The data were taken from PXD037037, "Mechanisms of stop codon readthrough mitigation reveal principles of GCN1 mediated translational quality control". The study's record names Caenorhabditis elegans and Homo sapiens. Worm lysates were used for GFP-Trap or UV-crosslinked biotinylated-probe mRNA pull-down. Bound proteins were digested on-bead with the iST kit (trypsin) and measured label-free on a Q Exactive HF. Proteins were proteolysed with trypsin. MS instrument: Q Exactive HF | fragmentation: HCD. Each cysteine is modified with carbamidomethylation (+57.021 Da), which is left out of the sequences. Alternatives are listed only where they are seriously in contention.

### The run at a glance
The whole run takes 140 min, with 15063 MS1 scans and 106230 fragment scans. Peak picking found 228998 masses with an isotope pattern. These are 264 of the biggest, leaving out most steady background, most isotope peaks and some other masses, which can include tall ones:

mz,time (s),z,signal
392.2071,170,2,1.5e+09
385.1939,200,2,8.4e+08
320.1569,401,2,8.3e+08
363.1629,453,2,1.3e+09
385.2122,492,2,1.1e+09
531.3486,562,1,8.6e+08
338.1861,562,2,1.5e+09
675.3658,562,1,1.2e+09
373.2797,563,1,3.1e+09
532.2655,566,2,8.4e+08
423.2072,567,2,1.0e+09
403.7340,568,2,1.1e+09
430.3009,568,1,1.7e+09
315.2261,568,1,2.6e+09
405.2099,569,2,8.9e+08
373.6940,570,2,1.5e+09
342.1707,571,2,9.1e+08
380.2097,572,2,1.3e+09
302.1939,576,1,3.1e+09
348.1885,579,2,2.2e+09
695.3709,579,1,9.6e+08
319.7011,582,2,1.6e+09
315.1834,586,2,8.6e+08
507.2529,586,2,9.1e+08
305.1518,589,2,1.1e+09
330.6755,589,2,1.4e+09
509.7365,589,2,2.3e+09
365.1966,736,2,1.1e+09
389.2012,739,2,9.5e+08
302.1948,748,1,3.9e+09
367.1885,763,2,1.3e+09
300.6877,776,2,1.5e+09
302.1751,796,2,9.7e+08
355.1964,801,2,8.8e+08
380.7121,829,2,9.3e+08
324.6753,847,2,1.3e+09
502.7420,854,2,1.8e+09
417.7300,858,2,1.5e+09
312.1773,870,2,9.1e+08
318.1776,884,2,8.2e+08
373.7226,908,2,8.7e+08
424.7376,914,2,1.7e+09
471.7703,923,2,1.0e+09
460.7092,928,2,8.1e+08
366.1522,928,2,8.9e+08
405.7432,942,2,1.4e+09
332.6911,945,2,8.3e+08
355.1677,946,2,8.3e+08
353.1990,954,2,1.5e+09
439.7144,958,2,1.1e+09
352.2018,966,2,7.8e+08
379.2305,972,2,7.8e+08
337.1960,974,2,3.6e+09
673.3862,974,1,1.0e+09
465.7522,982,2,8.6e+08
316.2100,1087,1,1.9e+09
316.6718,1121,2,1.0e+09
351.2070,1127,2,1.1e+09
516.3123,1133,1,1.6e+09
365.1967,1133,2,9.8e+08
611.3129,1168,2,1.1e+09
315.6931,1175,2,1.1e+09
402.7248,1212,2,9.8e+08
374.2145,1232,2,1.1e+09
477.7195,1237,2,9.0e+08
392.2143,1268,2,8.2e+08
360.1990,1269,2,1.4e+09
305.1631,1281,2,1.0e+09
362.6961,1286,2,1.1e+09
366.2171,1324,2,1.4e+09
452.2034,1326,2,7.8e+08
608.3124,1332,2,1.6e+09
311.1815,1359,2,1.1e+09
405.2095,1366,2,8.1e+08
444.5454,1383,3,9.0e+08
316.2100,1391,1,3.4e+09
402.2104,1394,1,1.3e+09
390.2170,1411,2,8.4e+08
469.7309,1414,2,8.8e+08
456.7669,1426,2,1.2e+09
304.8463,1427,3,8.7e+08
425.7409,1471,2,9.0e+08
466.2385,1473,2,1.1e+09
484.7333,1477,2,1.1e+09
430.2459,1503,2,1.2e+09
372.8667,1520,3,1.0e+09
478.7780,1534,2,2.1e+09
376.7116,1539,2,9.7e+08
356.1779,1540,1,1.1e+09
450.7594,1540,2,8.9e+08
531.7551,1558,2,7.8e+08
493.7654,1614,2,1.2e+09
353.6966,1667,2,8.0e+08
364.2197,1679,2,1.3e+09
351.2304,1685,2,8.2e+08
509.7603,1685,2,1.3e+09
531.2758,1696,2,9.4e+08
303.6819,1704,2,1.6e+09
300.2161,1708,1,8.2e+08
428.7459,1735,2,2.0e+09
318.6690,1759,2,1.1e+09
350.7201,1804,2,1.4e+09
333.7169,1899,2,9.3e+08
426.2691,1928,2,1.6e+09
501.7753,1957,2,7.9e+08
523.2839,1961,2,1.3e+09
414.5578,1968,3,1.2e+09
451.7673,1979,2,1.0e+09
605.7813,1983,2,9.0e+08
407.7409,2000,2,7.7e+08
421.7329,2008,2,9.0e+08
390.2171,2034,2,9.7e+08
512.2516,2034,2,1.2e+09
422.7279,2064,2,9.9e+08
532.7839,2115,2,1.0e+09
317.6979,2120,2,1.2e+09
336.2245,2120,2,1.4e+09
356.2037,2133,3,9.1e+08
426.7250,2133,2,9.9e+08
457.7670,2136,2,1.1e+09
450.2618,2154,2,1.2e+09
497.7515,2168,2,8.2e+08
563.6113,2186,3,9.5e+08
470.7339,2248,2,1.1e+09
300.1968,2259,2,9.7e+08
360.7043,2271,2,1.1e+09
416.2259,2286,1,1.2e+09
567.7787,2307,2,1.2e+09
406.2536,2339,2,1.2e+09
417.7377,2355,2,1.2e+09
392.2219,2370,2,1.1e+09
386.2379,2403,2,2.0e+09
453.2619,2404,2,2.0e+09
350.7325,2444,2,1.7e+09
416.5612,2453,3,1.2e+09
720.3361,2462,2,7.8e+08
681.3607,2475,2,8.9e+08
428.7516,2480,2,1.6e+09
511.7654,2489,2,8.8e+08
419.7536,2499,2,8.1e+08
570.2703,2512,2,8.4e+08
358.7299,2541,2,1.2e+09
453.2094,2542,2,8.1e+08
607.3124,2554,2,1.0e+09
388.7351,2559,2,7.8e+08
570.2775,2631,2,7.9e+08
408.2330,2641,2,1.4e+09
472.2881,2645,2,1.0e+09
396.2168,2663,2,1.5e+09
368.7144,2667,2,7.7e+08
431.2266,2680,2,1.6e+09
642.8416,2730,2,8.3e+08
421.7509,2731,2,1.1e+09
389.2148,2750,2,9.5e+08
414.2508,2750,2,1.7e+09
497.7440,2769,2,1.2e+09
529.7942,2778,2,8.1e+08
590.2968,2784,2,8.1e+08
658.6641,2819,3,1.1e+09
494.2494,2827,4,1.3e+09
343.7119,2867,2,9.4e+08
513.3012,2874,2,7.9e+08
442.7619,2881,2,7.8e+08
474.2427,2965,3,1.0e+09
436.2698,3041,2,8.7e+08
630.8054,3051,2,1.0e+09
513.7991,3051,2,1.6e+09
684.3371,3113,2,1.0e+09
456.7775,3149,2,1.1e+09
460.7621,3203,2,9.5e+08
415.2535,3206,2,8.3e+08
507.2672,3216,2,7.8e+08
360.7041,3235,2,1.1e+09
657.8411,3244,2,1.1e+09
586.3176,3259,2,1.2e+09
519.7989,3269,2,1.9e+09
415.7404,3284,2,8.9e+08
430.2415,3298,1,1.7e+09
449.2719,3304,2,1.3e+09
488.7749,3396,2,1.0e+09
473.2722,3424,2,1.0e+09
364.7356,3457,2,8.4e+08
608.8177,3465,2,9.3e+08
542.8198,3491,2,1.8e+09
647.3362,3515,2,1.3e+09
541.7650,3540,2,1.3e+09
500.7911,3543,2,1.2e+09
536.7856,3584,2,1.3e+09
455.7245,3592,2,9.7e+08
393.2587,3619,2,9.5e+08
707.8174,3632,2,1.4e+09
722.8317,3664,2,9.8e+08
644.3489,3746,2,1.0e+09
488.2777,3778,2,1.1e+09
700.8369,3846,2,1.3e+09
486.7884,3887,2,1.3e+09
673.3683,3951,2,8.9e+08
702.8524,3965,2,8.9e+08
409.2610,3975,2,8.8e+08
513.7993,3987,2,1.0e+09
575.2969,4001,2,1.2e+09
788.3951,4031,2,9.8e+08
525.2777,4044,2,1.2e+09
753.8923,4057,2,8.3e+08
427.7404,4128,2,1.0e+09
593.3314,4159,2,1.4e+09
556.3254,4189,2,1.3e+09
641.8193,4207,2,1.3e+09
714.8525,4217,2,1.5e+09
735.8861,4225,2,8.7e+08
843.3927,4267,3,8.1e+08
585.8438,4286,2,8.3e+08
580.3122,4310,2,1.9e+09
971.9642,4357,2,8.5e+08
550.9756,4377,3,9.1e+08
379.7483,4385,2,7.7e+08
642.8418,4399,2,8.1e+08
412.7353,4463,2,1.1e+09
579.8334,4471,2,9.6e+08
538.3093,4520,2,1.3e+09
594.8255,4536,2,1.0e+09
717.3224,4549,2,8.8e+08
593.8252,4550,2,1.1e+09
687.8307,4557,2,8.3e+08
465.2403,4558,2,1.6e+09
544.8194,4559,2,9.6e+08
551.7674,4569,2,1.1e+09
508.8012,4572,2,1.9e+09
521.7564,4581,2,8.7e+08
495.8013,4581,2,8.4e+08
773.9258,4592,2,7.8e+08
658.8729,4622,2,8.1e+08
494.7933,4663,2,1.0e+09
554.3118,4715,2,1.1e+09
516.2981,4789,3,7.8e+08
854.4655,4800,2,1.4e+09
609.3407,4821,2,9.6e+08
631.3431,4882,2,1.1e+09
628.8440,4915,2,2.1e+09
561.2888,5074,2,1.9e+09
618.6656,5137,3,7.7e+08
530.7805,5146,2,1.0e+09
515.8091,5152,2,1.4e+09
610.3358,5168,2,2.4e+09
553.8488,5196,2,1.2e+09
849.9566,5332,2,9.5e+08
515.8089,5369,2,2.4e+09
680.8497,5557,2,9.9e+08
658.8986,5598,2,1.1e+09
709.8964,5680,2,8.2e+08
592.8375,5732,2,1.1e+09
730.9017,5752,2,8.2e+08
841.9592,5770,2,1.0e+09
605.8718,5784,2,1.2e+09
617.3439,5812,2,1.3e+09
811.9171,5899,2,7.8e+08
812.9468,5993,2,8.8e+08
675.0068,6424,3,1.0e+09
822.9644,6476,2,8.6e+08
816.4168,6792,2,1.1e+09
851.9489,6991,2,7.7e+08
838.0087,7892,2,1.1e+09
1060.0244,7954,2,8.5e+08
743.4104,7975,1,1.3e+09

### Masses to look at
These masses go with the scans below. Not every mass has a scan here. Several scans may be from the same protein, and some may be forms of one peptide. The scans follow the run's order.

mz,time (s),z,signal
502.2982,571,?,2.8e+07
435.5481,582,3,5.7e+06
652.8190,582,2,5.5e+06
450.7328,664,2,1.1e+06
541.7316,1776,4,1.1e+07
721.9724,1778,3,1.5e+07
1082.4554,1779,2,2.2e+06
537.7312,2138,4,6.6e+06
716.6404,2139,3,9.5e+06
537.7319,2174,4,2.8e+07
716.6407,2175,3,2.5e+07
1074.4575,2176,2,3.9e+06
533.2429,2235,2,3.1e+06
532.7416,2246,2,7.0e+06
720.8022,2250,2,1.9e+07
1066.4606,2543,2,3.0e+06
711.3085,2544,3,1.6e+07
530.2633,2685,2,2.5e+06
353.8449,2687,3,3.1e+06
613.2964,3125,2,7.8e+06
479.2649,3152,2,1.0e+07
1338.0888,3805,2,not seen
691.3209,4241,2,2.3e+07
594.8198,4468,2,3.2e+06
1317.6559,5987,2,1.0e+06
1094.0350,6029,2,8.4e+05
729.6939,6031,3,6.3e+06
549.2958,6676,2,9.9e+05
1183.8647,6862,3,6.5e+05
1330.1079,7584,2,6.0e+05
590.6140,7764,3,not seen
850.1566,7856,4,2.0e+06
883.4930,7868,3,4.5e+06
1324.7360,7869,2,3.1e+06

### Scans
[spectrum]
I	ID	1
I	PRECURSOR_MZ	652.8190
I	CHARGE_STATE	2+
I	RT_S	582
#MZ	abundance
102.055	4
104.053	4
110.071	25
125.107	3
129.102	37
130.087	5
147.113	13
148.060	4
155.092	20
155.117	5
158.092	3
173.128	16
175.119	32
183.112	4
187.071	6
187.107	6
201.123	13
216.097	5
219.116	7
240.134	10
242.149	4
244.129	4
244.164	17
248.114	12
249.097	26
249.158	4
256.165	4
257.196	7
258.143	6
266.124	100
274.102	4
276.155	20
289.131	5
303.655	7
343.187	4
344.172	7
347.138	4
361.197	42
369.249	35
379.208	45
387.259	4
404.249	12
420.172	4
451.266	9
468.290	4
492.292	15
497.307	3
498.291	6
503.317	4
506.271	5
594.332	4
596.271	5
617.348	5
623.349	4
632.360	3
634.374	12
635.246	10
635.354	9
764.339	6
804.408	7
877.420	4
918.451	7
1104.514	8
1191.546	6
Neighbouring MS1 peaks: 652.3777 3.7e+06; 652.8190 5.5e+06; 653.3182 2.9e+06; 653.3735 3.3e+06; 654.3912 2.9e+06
Annotated peaks: y1 = 148.060; y2 = 276.155; y3 = 404.249; y4 = 503.317; y5 = 632.360; y7 = 804.408; y8 = 918.451; y10 = 1104.514; y11 = 1191.546; y11^2 = 596.271; b2 = 201.123; b3 = 258.143; b2-H2O = 183.112; b3-H2O = 240.134; a2 = 173.128; immonium E = 102.055
Call: LSGENGDEVKKE
Reliability: near certain
Source protein: Cytochrome c oxidase assembly factor 1 homolog (COA1, Q9GZY4, Homo sapiens)

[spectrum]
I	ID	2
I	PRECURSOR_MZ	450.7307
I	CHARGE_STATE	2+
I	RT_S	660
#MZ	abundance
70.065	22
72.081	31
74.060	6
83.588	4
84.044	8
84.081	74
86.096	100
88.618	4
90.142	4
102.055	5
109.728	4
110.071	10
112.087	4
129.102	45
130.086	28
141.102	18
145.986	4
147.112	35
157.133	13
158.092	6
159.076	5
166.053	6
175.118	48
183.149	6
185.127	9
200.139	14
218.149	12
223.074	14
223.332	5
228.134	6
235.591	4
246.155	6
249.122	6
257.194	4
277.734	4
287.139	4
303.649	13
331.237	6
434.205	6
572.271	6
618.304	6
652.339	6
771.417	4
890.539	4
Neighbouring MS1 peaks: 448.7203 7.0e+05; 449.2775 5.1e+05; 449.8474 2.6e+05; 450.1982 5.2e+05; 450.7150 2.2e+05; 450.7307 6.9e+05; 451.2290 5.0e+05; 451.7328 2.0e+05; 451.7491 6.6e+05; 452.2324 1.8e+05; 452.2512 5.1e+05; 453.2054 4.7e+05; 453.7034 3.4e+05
Annotated peaks: -
Call: not identified

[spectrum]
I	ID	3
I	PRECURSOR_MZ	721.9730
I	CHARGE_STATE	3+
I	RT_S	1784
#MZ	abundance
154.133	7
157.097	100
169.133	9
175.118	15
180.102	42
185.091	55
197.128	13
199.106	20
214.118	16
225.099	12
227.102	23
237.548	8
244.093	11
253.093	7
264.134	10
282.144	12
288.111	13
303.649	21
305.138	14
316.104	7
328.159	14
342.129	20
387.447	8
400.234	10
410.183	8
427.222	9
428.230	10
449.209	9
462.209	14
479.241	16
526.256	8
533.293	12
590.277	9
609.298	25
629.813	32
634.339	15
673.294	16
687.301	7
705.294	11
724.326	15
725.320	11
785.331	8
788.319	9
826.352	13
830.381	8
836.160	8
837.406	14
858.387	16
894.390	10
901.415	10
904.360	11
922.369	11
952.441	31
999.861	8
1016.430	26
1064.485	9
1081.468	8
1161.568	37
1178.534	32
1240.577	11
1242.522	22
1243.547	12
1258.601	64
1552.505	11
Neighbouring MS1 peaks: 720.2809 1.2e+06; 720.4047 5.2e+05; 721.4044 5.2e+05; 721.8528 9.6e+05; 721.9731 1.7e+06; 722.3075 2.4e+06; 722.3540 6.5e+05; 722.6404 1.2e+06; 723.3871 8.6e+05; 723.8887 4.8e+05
Annotated peaks: y1 = 175.118; y4 = 526.256; y5 = 673.294; y6 = 788.319; y7 = 901.415; y8 = 1016.430; y10 = 1242.522; y14^2 = 826.352; b7 = 785.331; b8 = 922.369; y5-CH4SO = 609.298; y6-CH4SO = 724.326; y7-CH4SO = 837.406; y9-CH4SO = 1081.468; b2-CH4SO = 197.128; b4-CH4SO = 449.209; b8-H2O = 904.360; a8 = 894.390
Call: LM(ox)DHGQSHPEDIDM(ox)YSTR
Reliability: very likely
Source protein: MICOS complex subunit MIC27 (APOOL, Q6UXV4, Homo sapiens)

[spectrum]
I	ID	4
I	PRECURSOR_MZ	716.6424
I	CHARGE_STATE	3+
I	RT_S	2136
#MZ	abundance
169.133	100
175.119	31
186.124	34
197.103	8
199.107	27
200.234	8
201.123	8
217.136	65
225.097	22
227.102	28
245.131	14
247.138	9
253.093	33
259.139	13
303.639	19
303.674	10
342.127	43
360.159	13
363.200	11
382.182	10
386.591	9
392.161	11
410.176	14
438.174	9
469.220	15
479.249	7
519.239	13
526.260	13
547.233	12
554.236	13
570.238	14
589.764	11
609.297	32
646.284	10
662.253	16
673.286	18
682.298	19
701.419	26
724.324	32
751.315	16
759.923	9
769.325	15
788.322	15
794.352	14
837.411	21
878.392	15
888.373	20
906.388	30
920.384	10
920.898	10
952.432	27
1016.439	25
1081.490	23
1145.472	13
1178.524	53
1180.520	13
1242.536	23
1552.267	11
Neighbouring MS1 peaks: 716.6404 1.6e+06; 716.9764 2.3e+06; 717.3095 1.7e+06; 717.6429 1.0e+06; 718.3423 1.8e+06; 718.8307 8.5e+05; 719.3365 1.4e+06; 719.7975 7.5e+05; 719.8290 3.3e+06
Relative to scan 3, this peptide measures about 15.99 Da lighter. The peaks in common include that scan's y1, y4, y5, y6, y8 and y10. Moved by the same mass: scan 3's b7 to 769.325, b8 to 906.388.
Annotated peaks: y1 = 175.119; y3 = 363.200; y4 = 526.260; y5 = 673.286; y6 = 788.322; y8 = 1016.439; y9 = 1145.472; y10 = 1242.536; b2 = 245.131; b3 = 360.159; b5 = 554.236; b6 = 682.298; b7 = 769.325; b8 = 906.388; y2-NH3 = 259.139; y5-CH4SO = 609.297; y6-CH4SO = 724.324; y7-CH4SO = 837.411; y8-CH4SO = 952.432; y10-CH4SO = 1178.524; b7-H2O = 751.315; b8-H2O = 888.373; a2 = 217.136; a8 = 878.392; PED internal = 342.127; HGQS internal = 410.176; DHGQ internal = 438.174; PEDID internal = 570.238
Call: LMDHGQSHPEDIDM(ox)YSTR
Reliability: near certain
Source protein: MICOS complex subunit MIC27 (APOOL, Q6UXV4, Homo sapiens)

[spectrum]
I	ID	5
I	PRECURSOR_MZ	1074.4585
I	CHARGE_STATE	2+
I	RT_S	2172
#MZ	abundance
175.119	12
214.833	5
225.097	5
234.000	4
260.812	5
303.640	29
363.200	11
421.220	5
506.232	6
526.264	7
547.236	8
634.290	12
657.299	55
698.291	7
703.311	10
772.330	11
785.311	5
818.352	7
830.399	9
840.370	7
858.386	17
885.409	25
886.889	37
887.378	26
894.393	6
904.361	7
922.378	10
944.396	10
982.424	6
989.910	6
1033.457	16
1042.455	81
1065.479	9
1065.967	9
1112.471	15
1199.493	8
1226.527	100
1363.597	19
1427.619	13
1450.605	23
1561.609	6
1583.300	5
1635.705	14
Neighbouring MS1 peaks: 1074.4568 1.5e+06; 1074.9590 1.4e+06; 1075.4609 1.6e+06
The same neutral mass as scan 4, at another charge. A modification may sit on another residue here, which would move the fragments between the two sites. The peaks in common include that scan's y1, y3 and y4.
Annotated peaks: y1 = 175.119; y3 = 363.200; y4 = 526.264; y5 = 657.299; y6 = 772.330; y7 = 885.409; y10 = 1226.527; y11 = 1363.597; y12 = 1450.605; y14 = 1635.705; y14^2 = 818.352; y15^2 = 886.889; y16^2 = 944.396; b6 = 698.291; b7 = 785.311; b8 = 922.378; y8-H2O = 982.424; y9-NH3 = 1112.471; b5-CH4SO = 506.232; b6-CH4SO = 634.290; b8-CH4SO = 858.386; b8-H2O = 904.361; b13-CH4SO = 1427.619; prec-CH4SO^2 = 1042.455; SH internal = 225.097
Call: LM(ox)DHGQSHPEDIDMYSTR
Reliability: near certain
Source protein: MICOS complex subunit MIC27 (APOOL, Q6UXV4, Homo sapiens)

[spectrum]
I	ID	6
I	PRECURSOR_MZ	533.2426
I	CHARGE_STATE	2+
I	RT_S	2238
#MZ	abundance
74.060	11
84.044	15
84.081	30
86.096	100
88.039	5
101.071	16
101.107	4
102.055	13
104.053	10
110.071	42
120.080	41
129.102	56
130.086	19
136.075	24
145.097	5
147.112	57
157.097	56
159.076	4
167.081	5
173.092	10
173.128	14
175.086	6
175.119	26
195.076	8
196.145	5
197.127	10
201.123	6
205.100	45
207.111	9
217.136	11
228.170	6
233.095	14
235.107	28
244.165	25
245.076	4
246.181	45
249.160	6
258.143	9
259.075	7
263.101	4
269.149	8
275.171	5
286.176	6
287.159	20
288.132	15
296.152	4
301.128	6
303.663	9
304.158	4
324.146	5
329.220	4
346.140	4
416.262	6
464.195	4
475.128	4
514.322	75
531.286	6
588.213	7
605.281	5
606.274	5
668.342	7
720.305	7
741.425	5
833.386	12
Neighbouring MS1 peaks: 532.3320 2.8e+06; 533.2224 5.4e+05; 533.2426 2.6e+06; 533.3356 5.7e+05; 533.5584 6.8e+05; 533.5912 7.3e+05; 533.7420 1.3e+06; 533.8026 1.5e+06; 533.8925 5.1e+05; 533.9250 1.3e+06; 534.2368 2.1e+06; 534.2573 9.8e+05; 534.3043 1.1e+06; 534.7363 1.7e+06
Annotated peaks: y1 = 147.112; y2 = 246.181; y5 = 605.281; y6 = 720.305; y7 = 833.386; b2 = 233.095; y1-H2O = 129.102; y1-NH3 = 130.086; y2-H2O = 228.170; a1 = 74.060; a2 = 205.100; DEDD internal = 475.128; immonium E-H2O = 84.044; immonium K-NH3 = 84.081; immonium L/I = 86.096; immonium D = 88.039; immonium K = 101.107; immonium E = 102.055; immonium M = 104.053
Call: TMLDEDDVK
Reliability: near certain
Source protein: ATP-dependent RNA helicase DHX8 (DHX8, Q14562, Homo sapiens)
Further peaks fit a co-eluting peptide: TALIHDGLAR/2 at m/z 533.80, with b2 = 173.092; y1 = 175.119; b3 = 286.176; y4 = 416.262; y5 = 531.286; y6 = 668.342

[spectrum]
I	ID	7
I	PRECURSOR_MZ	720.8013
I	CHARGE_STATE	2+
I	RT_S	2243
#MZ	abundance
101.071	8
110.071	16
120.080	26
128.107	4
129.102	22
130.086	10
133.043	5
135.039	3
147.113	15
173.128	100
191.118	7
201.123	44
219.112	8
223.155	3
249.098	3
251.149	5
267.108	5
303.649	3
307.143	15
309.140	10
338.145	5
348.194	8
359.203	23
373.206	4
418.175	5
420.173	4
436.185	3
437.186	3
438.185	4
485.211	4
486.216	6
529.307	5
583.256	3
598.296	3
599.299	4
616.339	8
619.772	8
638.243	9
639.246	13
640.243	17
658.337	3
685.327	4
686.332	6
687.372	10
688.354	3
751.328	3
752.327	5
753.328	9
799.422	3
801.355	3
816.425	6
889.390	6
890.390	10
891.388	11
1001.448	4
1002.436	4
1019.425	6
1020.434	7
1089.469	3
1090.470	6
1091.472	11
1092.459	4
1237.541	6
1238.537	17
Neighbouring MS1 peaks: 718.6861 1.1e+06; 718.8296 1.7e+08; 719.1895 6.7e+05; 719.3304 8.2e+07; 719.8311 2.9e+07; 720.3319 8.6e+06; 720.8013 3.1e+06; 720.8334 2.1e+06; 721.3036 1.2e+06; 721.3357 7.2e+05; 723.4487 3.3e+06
Annotated peaks: -
Call: no peptide assigned

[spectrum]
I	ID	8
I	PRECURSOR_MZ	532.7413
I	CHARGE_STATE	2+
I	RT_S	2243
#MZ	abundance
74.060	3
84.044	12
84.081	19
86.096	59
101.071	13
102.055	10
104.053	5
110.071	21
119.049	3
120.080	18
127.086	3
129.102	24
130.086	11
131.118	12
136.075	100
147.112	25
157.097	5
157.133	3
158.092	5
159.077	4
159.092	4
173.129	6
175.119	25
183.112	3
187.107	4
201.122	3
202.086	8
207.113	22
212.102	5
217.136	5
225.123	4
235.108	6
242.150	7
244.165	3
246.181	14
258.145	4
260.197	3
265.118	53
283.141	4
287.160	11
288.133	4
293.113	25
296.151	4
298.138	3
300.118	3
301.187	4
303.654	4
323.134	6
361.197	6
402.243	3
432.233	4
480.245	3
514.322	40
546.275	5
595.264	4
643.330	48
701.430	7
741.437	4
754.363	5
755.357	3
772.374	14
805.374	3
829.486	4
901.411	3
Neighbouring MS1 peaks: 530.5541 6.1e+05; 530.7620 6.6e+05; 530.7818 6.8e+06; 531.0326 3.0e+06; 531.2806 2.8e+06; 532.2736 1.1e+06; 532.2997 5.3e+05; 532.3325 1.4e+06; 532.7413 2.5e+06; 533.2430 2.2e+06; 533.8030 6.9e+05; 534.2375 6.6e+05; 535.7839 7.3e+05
Annotated peaks: y1 = 175.119; y2 = 361.197; y3 = 432.233; y4 = 546.275; y5 = 643.330; y6 = 772.374; y7 = 901.411; b2 = 293.113; y1-NH3 = 158.092; y6-H2O = 754.363; a2 = 265.118; PN internal = 212.102; PNA internal = 283.141; immonium E-H2O = 84.044; immonium E = 102.055; immonium Y = 136.075; immonium W = 159.092
Call: YEEPNAWR
Reliability: near certain
Source protein: ATP-dependent RNA helicase DHX8 (DHX8, Q14562, Homo sapiens)

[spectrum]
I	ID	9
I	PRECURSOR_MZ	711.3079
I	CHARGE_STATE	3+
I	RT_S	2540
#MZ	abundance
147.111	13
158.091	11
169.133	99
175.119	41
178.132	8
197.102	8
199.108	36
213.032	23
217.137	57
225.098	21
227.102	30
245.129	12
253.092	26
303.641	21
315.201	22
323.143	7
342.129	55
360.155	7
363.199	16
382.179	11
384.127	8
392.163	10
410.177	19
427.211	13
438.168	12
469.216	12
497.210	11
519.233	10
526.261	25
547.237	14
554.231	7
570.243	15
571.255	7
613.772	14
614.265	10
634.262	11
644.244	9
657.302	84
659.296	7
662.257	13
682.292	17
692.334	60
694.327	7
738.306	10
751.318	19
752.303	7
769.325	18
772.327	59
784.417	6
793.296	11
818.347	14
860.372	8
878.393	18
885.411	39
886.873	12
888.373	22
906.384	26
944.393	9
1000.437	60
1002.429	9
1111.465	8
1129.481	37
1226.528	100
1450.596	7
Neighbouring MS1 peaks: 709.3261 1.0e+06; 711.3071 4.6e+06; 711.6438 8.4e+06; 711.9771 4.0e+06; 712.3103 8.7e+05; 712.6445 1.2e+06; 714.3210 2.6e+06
Relative to scan 5, this peptide measures about 16.00 Da lighter. Shared peaks include that scan's y5, y6, y7, y10, y12, y14^2, y15^2 and y16^2. Moved by the same mass: that scan's b6 to 682.292, b7 to 769.325, b8 to 906.384.
Annotated peaks: y1 = 175.119; y3 = 363.199; y4 = 526.261; y5 = 657.302; y6 = 772.327; y7 = 885.411; y8 = 1000.437; y9 = 1129.481; y10 = 1226.528; y10^2 = 613.772; y12 = 1450.596; y14^2 = 818.347; y15^2 = 886.873; y16^2 = 944.393; b2 = 245.129; b3 = 360.155; b4 = 497.210; b5 = 554.231; b6 = 682.292; b7 = 769.325; b8 = 906.384; b13^2 = 738.306; y1-NH3 = 158.091; y9-H2O = 1111.465; b7-H2O = 751.318; b7-NH3 = 752.303; b8-H2O = 888.373; a2 = 217.137; a8 = 878.393; SH-CO internal = 197.102; PE-CO internal = 199.108; SH internal = 225.098; PE internal = 227.102; DH internal = 253.092; HGQ internal = 323.143; PED internal = 342.129; HGQS internal = 410.177; DHGQ internal = 438.168
Call: LMDHGQSHPEDIDMYSTR
Reliability: near certain
Source protein: MICOS complex subunit MIC27 (APOOL, Q6UXV4, Homo sapiens)

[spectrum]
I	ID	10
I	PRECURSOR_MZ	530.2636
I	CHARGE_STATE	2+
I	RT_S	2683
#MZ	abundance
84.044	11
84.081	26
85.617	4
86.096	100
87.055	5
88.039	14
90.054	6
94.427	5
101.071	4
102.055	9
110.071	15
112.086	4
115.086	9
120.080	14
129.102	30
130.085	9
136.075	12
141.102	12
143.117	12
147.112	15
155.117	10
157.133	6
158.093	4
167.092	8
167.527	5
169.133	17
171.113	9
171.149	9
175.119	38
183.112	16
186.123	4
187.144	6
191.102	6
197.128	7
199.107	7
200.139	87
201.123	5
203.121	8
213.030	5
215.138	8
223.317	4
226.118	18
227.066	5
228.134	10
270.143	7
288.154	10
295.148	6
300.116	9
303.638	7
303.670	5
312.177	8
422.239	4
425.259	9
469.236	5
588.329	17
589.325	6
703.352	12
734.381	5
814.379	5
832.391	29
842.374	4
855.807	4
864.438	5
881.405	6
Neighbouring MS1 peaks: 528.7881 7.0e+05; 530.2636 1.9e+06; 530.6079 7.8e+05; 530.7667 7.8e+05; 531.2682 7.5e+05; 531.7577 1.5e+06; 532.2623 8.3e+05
Annotated peaks: y1 = 175.119; y2 = 312.177; y3 = 425.259; y4 = 588.329; y5 = 703.352; y6 = 832.391; b2 = 228.134; y1-NH3 = 158.093; y2-NH3 = 295.148; y6-H2O = 814.379; a1 = 87.055; a2 = 200.139; immonium E-H2O = 84.044; immonium L/I = 86.096; immonium D = 88.039; immonium E = 102.055; immonium H = 110.071; immonium R-NH3 = 112.086; immonium Y = 136.075
Call: NIEDYIHR
Reliability: near certain
Source protein: Probable ATP-dependent RNA helicase DDX23 (DDX23, Q9BUQ8, Homo sapiens)

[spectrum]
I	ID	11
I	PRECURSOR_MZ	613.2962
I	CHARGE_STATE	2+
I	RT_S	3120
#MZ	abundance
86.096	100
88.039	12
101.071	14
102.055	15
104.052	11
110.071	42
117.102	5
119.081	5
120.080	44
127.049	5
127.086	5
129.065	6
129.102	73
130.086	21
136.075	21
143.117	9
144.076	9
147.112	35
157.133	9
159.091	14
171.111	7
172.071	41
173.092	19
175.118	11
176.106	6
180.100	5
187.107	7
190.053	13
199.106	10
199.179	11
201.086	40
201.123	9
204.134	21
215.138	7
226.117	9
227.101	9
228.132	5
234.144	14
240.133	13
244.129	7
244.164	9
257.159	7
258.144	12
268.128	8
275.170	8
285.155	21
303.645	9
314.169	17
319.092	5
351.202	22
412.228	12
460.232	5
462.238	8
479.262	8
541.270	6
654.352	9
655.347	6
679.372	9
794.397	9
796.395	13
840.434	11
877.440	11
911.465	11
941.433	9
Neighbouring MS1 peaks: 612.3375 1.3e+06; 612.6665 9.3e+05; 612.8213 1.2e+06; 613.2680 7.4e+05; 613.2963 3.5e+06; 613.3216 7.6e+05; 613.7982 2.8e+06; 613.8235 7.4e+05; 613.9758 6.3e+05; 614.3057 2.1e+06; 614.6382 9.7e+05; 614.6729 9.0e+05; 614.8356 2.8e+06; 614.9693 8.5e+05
Annotated peaks: y1 = 147.112; y2 = 204.134; y3 = 351.202; y4 = 479.262; y6 = 679.372; y7 = 794.397; y8 = 941.433; b2 = 172.071; b3 = 285.155; y1-H2O = 129.102; y1-NH3 = 130.086; y2-NH3 = 187.107; y4-NH3 = 462.238; y8-CH4SO = 877.440; b3-NH3 = 268.128; a2 = 144.076; a3 = 257.159; GI-CO internal = 143.117; GI internal = 171.111; TV internal = 201.123; VQ internal = 228.132; immonium L/I = 86.096; immonium D = 88.039; immonium Q = 101.071; immonium M = 104.052; immonium F = 120.080
Call: NGIM(ox)DTVQFGK
Reliability: near certain
Source protein: MICOS complex subunit MIC27 (APOOL, Q6UXV4, Homo sapiens)

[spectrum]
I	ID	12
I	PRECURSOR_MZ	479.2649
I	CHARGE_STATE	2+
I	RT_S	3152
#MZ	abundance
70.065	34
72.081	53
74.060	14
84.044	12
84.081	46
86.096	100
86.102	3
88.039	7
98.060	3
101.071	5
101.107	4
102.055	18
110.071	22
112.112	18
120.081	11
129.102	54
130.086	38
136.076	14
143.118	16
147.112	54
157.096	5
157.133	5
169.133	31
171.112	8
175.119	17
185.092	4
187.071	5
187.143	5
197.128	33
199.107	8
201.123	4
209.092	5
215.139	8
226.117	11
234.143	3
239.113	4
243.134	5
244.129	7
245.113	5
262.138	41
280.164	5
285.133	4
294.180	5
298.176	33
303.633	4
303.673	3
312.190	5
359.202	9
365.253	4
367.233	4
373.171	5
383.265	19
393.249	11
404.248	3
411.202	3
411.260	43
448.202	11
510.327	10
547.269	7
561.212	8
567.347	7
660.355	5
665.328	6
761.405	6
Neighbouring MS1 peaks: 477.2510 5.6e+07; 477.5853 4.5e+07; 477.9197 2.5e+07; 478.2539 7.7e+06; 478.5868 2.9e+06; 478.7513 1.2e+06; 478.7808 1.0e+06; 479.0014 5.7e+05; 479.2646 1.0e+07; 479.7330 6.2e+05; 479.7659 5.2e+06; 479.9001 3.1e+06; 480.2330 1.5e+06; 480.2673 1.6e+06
Annotated peaks: y1 = 147.112; y5 = 547.269; y6 = 660.355; b2 = 185.092; b3 = 298.176; b4 = 411.260; y1-H2O = 129.102; y1-NH3 = 130.086; y2-NH3 = 201.123; b3-H2O = 280.164; b4-H2O = 393.249; a2 = 157.096; a4 = 383.265; immonium P = 70.065; immonium E-H2O = 84.044; immonium K-NH3 = 84.081; immonium L/I = 86.096; immonium K = 101.107; immonium E = 102.055
Call: SPIIAEEAK
Reliability: very likely
Source protein: Regulator of spindle assembly protein 2 (rsa-2, G5EFV3, Caenorhabditis elegans)

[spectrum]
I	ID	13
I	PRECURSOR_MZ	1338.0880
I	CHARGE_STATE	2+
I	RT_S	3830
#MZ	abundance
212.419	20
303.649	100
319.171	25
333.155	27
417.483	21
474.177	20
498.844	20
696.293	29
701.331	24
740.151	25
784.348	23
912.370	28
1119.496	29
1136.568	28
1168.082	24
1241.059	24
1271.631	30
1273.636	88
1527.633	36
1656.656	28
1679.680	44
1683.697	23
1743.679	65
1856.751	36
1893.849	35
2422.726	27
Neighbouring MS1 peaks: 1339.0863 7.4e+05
Annotated peaks: y3 = 319.171; y6 = 696.293; y8 = 912.370; y14 = 1527.633; y15 = 1656.656; y16 = 1743.679; y17 = 1856.751; b3 = 333.155; y16-CH4SO = 1679.680; b7-NH3 = 701.331; ETQN(deam) internal = 474.177
Call: FQGASNLTLSETQN(deam)GDVSEETM(ox)GSR
Reliability: likely
Alternative assignments: FQGASNLTLSETQ(deam)NGDVSEETM(ox)GSR [long shot]
The fragments leave the site open.
Source protein: ATP-dependent RNA helicase DDX18 (DDX18, Q9NVP1, Homo sapiens)

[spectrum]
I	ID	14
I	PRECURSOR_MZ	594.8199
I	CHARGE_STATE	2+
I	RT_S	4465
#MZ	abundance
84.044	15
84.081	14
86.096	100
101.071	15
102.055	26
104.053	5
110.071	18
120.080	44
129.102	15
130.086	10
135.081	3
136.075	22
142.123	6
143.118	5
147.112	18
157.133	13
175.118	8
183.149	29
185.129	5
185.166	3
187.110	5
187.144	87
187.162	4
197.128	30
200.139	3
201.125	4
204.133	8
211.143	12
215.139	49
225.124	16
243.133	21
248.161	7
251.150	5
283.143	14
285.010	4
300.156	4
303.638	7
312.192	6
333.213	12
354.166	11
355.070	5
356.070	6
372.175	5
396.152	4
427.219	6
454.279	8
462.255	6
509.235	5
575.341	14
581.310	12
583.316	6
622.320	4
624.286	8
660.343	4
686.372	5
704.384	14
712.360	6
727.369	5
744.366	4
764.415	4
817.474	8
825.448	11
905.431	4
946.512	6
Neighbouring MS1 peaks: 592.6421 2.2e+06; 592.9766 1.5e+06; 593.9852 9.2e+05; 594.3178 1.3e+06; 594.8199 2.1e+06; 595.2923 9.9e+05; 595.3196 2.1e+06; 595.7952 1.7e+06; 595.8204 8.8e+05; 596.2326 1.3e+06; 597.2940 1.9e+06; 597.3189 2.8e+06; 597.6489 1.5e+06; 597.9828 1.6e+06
Annotated peaks: y1 = 147.112; y3 = 333.213; y4 = 462.255; y5 = 575.341; y6 = 704.384; y7 = 817.474; y8 = 946.512; b2 = 243.133; b3 = 372.175; y1-H2O = 129.102; y1-NH3 = 130.086; y6-H2O = 686.372; b2-H2O = 225.124; b3-H2O = 354.166; a1 = 102.055; a2 = 215.139; immonium E-H2O = 84.044; immonium K-NH3 = 84.081; immonium L/I = 86.096
Call: ELELELESVK
Reliability: near certain
Source protein: Centriole and centriolar satellite protein OFD1 (OFD1, O75665, Homo sapiens)
Further peaks fit a co-eluting peptide: TIPLTDNTVIEEHLGK/3 at m/z 593.99, with y2 = 204.133; b3 = 312.192; y4 = 454.279; y5 = 583.316; y6 = 712.360; y7 = 825.448

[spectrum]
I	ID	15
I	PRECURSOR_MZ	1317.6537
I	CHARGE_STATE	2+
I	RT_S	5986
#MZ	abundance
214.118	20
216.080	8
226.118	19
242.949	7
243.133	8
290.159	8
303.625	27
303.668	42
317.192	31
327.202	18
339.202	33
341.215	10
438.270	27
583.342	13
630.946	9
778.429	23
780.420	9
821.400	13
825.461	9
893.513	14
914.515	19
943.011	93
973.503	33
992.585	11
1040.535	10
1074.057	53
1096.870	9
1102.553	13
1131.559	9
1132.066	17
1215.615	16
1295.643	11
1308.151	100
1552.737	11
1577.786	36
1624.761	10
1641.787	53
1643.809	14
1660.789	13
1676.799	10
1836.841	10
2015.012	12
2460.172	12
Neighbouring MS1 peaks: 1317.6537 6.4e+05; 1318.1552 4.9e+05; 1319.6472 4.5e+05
Annotated peaks: y3 = 317.192; y10 = 973.503; y11 = 1102.553; y12 = 1215.615; y15^2 = 778.429; y18^2 = 943.011; y20^2 = 1074.057; y21^2 = 1131.559; b2 = 243.133; b14 = 1660.789; prec-H2O^2 = 1308.151; y21^2 isotope = 1132.066
Call: EIEDFDSLEALRLEGNTVGVEAAR picked at isotope +1
Reliability: very likely
Source protein: Ran GTPase-activating protein 1 (RANGAP1, P46060, Homo sapiens)

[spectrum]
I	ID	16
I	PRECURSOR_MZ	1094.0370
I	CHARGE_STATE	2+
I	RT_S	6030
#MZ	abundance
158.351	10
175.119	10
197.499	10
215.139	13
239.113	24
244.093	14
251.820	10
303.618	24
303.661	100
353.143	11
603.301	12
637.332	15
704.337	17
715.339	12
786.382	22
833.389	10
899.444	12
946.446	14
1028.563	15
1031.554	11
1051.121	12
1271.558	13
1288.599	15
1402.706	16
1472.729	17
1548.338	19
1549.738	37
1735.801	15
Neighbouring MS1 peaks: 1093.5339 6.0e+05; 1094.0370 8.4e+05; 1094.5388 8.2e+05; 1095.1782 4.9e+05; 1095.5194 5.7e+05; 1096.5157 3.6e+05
Annotated peaks: y5 = 603.301; y6 = 704.337; y7 = 833.389; y8 = 946.446; y11 = 1288.599; y13 = 1472.729; b2 = 215.139; b6 = 715.339; b7 = 786.382
Call: LTFDTHALVQDLETHGFDK
Reliability: very likely
Source protein: Coiled-coil domain-containing protein 90B, mitochondrial (CCDC90B, Q9GZT6, Homo sapiens)

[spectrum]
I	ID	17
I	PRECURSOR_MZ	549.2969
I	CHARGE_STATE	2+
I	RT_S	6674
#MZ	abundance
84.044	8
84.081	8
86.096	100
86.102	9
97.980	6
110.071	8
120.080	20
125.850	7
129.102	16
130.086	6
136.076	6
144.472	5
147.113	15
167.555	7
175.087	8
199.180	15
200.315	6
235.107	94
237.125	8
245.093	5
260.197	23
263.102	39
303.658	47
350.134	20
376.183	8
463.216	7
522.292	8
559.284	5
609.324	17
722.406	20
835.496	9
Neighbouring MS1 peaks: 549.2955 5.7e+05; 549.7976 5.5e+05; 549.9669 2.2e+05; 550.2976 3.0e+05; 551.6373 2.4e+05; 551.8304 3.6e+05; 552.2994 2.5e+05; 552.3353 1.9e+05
Annotated peaks: y1 = 147.113; y2 = 260.197; y4 = 522.292; y5 = 609.324; y6 = 722.406; y7 = 835.496; b2 = 263.102; b3 = 376.183; y1-H2O = 129.102; y1-NH3 = 130.086; b2-H2O = 245.093; a2 = 235.107; SFD internal = 350.134; ISFD internal = 463.216; immonium K-NH3 = 84.081; immonium L/I = 86.096; immonium F = 120.080
Call: DFIISFDLK
Reliability: near certain
Source protein: D-glucuronyl C5-epimerase (GLCE, O94923, Homo sapiens)

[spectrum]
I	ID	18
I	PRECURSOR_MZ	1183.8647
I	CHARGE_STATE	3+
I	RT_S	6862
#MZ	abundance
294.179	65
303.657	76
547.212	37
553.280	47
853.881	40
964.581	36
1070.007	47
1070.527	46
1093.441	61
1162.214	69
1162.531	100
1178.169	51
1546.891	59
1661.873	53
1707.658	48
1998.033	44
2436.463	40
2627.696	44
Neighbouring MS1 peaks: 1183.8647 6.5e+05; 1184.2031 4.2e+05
Annotated peaks: y2 = 294.179; y4 = 553.280; b9 = 1093.441; b15^2 = 853.881
Call: DALRDEYDDLSDLNAVQM(ox)ESVREWEMQFK picked at isotope +1
Reliability: toss-up
Source protein: Membrane-associated progesterone receptor component 2 (PGRMC2, O15173, Homo sapiens), if the peptide is right

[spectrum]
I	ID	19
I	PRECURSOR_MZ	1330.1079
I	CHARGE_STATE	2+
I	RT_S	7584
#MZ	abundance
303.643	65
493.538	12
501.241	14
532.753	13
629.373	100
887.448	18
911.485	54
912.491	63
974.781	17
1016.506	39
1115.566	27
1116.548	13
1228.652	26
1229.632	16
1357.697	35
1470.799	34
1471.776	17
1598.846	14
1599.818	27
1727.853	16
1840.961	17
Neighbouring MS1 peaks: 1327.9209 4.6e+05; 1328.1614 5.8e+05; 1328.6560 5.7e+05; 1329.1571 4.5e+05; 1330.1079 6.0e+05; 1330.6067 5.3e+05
Annotated peaks: y5 = 629.373; y7 = 887.448; y8 = 1016.506; y9 = 1115.566; y10 = 1228.652; y11 = 1357.697; y12 = 1470.799; y13 = 1599.818
Call: VDDEEDEDLEIELVEEEPPFLR
Reliability: very likely
Source protein: ATP-dependent RNA helicase DHX8 (DHX8, Q14562, Homo sapiens)

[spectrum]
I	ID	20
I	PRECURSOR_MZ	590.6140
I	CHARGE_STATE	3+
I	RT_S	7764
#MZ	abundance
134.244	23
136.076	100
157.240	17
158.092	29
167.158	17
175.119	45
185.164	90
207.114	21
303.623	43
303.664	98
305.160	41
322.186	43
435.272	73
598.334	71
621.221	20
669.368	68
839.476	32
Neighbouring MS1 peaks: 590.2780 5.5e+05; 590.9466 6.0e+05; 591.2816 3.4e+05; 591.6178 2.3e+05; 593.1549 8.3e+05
Annotated peaks: -
Call: not identified

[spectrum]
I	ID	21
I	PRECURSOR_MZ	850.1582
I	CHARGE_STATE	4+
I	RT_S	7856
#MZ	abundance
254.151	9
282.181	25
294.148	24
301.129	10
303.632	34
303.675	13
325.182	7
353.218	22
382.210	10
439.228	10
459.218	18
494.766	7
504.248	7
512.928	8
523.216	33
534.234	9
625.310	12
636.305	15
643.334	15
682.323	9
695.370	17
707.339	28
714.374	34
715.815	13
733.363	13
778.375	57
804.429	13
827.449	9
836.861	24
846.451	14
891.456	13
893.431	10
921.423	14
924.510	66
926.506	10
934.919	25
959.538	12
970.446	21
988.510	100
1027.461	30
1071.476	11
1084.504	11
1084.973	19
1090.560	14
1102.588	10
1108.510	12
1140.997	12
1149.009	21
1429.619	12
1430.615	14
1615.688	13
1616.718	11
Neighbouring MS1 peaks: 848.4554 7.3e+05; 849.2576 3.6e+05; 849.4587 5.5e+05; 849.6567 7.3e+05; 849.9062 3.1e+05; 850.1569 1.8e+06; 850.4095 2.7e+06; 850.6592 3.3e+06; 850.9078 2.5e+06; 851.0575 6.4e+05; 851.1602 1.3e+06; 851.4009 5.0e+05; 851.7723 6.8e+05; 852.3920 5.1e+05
Annotated peaks: y2 = 294.148; y4 = 523.216; y5 = 636.305; y6 = 707.339; y7 = 778.375; y8 = 891.456; y9 = 988.510; y9^2 = 494.766; b4 = 534.234; b11 = 1429.619; b12 = 1615.688; b13^2 = 836.861; b15^2 = 934.919; b16^2 = 970.446; b17^2 = 1027.461; b19^2 = 1149.009; b28^3 = 1084.504; y4-CH4SO = 459.218; y7-CH4SO = 714.374; y9-CH4SO = 924.510; GPV internal = 254.151; PIA internal = 282.181; NW internal = 301.129; PIAA internal = 353.218; PVAN internal = 382.210; PVANWG internal = 625.310; b11 isotope = 1430.615
Call: DFRDYLM(ox)STHFWGPVANWGLPIAAINDM(ox)K
Reliability: near certain
Source protein: Mitochondrial pyruvate carrier 1 (MPC1, Q9Y5U8, Homo sapiens)

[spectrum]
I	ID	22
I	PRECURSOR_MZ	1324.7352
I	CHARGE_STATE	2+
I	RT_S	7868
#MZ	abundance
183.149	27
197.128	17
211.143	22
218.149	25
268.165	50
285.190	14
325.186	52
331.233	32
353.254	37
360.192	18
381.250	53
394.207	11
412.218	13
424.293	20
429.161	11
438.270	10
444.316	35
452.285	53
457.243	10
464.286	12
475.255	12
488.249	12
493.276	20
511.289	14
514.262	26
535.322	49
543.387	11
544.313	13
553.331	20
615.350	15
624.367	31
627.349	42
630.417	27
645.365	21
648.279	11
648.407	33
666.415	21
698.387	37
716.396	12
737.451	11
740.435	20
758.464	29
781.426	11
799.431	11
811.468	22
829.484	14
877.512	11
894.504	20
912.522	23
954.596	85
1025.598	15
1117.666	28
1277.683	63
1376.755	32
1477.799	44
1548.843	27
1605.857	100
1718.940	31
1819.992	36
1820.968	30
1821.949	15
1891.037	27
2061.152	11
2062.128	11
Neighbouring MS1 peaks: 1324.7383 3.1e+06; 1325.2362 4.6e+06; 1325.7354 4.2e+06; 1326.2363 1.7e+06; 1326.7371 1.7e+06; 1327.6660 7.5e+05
Annotated peaks: y2 = 218.149; y3 = 331.233; y4 = 444.316; y5 = 543.387; y6 = 630.417; y7 = 758.464; y9 = 954.596; y10 = 1117.666; y11 = 1277.683; y12 = 1376.755; y13 = 1477.799; y14 = 1548.843; y15 = 1605.857; y16 = 1718.940; y17 = 1819.992; y20 = 2061.152; b4 = 475.255; b6 = 645.365; b8 = 829.484; b2-H2O = 197.128; b3-H2O = 360.192; b4-H2O = 457.243; b6-H2O = 627.349; b7-H2O = 740.435; b8-H2O = 811.468; b9-H2O = 912.522; b10-H2O = 1025.598; PL-CO internal = 183.149; PL internal = 211.143; PLG internal = 268.165; PVQ internal = 325.186; PLGL internal = 381.250; PVQS internal = 412.218; PLGLA internal = 452.285; YPVQ internal = 488.249; PVQSV internal = 511.289; PLGLAT internal = 553.331; PVQSVI internal = 624.367
Call: ITYPLGLATLGATVCYPVQSVIIAK
Reliability: near certain
Source protein: MICOS complex subunit MIC27 (APOOL, Q6UXV4, Homo sapiens)

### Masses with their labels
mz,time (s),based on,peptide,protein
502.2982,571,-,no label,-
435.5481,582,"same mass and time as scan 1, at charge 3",LSGENGDEVKKE,COA1
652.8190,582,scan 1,LSGENGDEVKKE,COA1
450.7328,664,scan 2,no label,-
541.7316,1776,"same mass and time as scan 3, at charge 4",LM(ox)DHGQSHPEDIDM(ox)YSTR,APOOL
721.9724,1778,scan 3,LM(ox)DHGQSHPEDIDM(ox)YSTR,APOOL
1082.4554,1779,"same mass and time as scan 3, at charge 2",LM(ox)DHGQSHPEDIDM(ox)YSTR,APOOL
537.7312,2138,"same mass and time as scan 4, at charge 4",LMDHGQSHPEDIDM(ox)YSTR,APOOL
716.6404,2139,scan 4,LMDHGQSHPEDIDM(ox)YSTR,APOOL
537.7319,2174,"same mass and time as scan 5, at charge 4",LM(ox)DHGQSHPEDIDMYSTR,APOOL
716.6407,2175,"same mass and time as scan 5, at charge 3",LM(ox)DHGQSHPEDIDMYSTR,APOOL
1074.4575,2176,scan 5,LM(ox)DHGQSHPEDIDMYSTR,APOOL
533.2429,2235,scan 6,TMLDEDDVK,DHX8
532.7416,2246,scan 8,YEEPNAWR,DHX8
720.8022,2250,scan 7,no label,-
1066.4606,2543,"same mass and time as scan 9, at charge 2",LMDHGQSHPEDIDMYSTR,APOOL
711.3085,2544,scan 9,LMDHGQSHPEDIDMYSTR,APOOL
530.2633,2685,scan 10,NIEDYIHR,DDX23
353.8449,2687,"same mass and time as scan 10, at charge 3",NIEDYIHR,DDX23
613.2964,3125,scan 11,NGIM(ox)DTVQFGK,APOOL
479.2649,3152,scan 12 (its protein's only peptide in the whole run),SPIIAEEAK,rsa-2 (rests on one peptide)
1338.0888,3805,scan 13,FQGASNLTLSETQN(deam)GDVSEETM(ox)GSR (site uncertain),DDX18
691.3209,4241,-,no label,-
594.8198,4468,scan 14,ELELELESVK,OFD1
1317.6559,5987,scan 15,EIEDFDSLEALRLEGNTVGVEAAR picked at isotope +1,RANGAP1
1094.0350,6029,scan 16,LTFDTHALVQDLETHGFDK,CCDC90B
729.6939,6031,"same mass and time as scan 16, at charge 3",LTFDTHALVQDLETHGFDK,CCDC90B
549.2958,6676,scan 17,DFIISFDLK,GLCE
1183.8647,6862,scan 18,DALRDEYDDLSDLNAVQM(ox)ESVREWEMQFK picked at isotope +1 (uncertain),"PGRMC2, if the peptide is right"
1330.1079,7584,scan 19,VDDEEDEDLEIELVEEEPPFLR,DHX8
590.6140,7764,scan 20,no label,-
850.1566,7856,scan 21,DFRDYLM(ox)STHFWGPVANWGLPIAAINDM(ox)K,MPC1
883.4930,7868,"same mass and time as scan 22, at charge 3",ITYPLGLATLGATVCYPVQSVIIAK,APOOL
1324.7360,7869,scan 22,ITYPLGLATLGATVCYPVQSVIIAK,APOOL

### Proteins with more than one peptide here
- Scans 3, 4, 5, 9, 11 and 22: 3 peptides of MICOS complex subunit MIC27 (APOOL, Q6UXV4, Homo sapiens). These scans cover residues 88-98, 138-162 and 250-267 of its 268 residues.
- Scans 6, 8 and 19: 3 peptides of ATP-dependent RNA helicase DHX8 (DHX8, Q14562, Homo sapiens). These scans cover residues 132-140, 429-450 and 1205-1212 of its 1220 residues.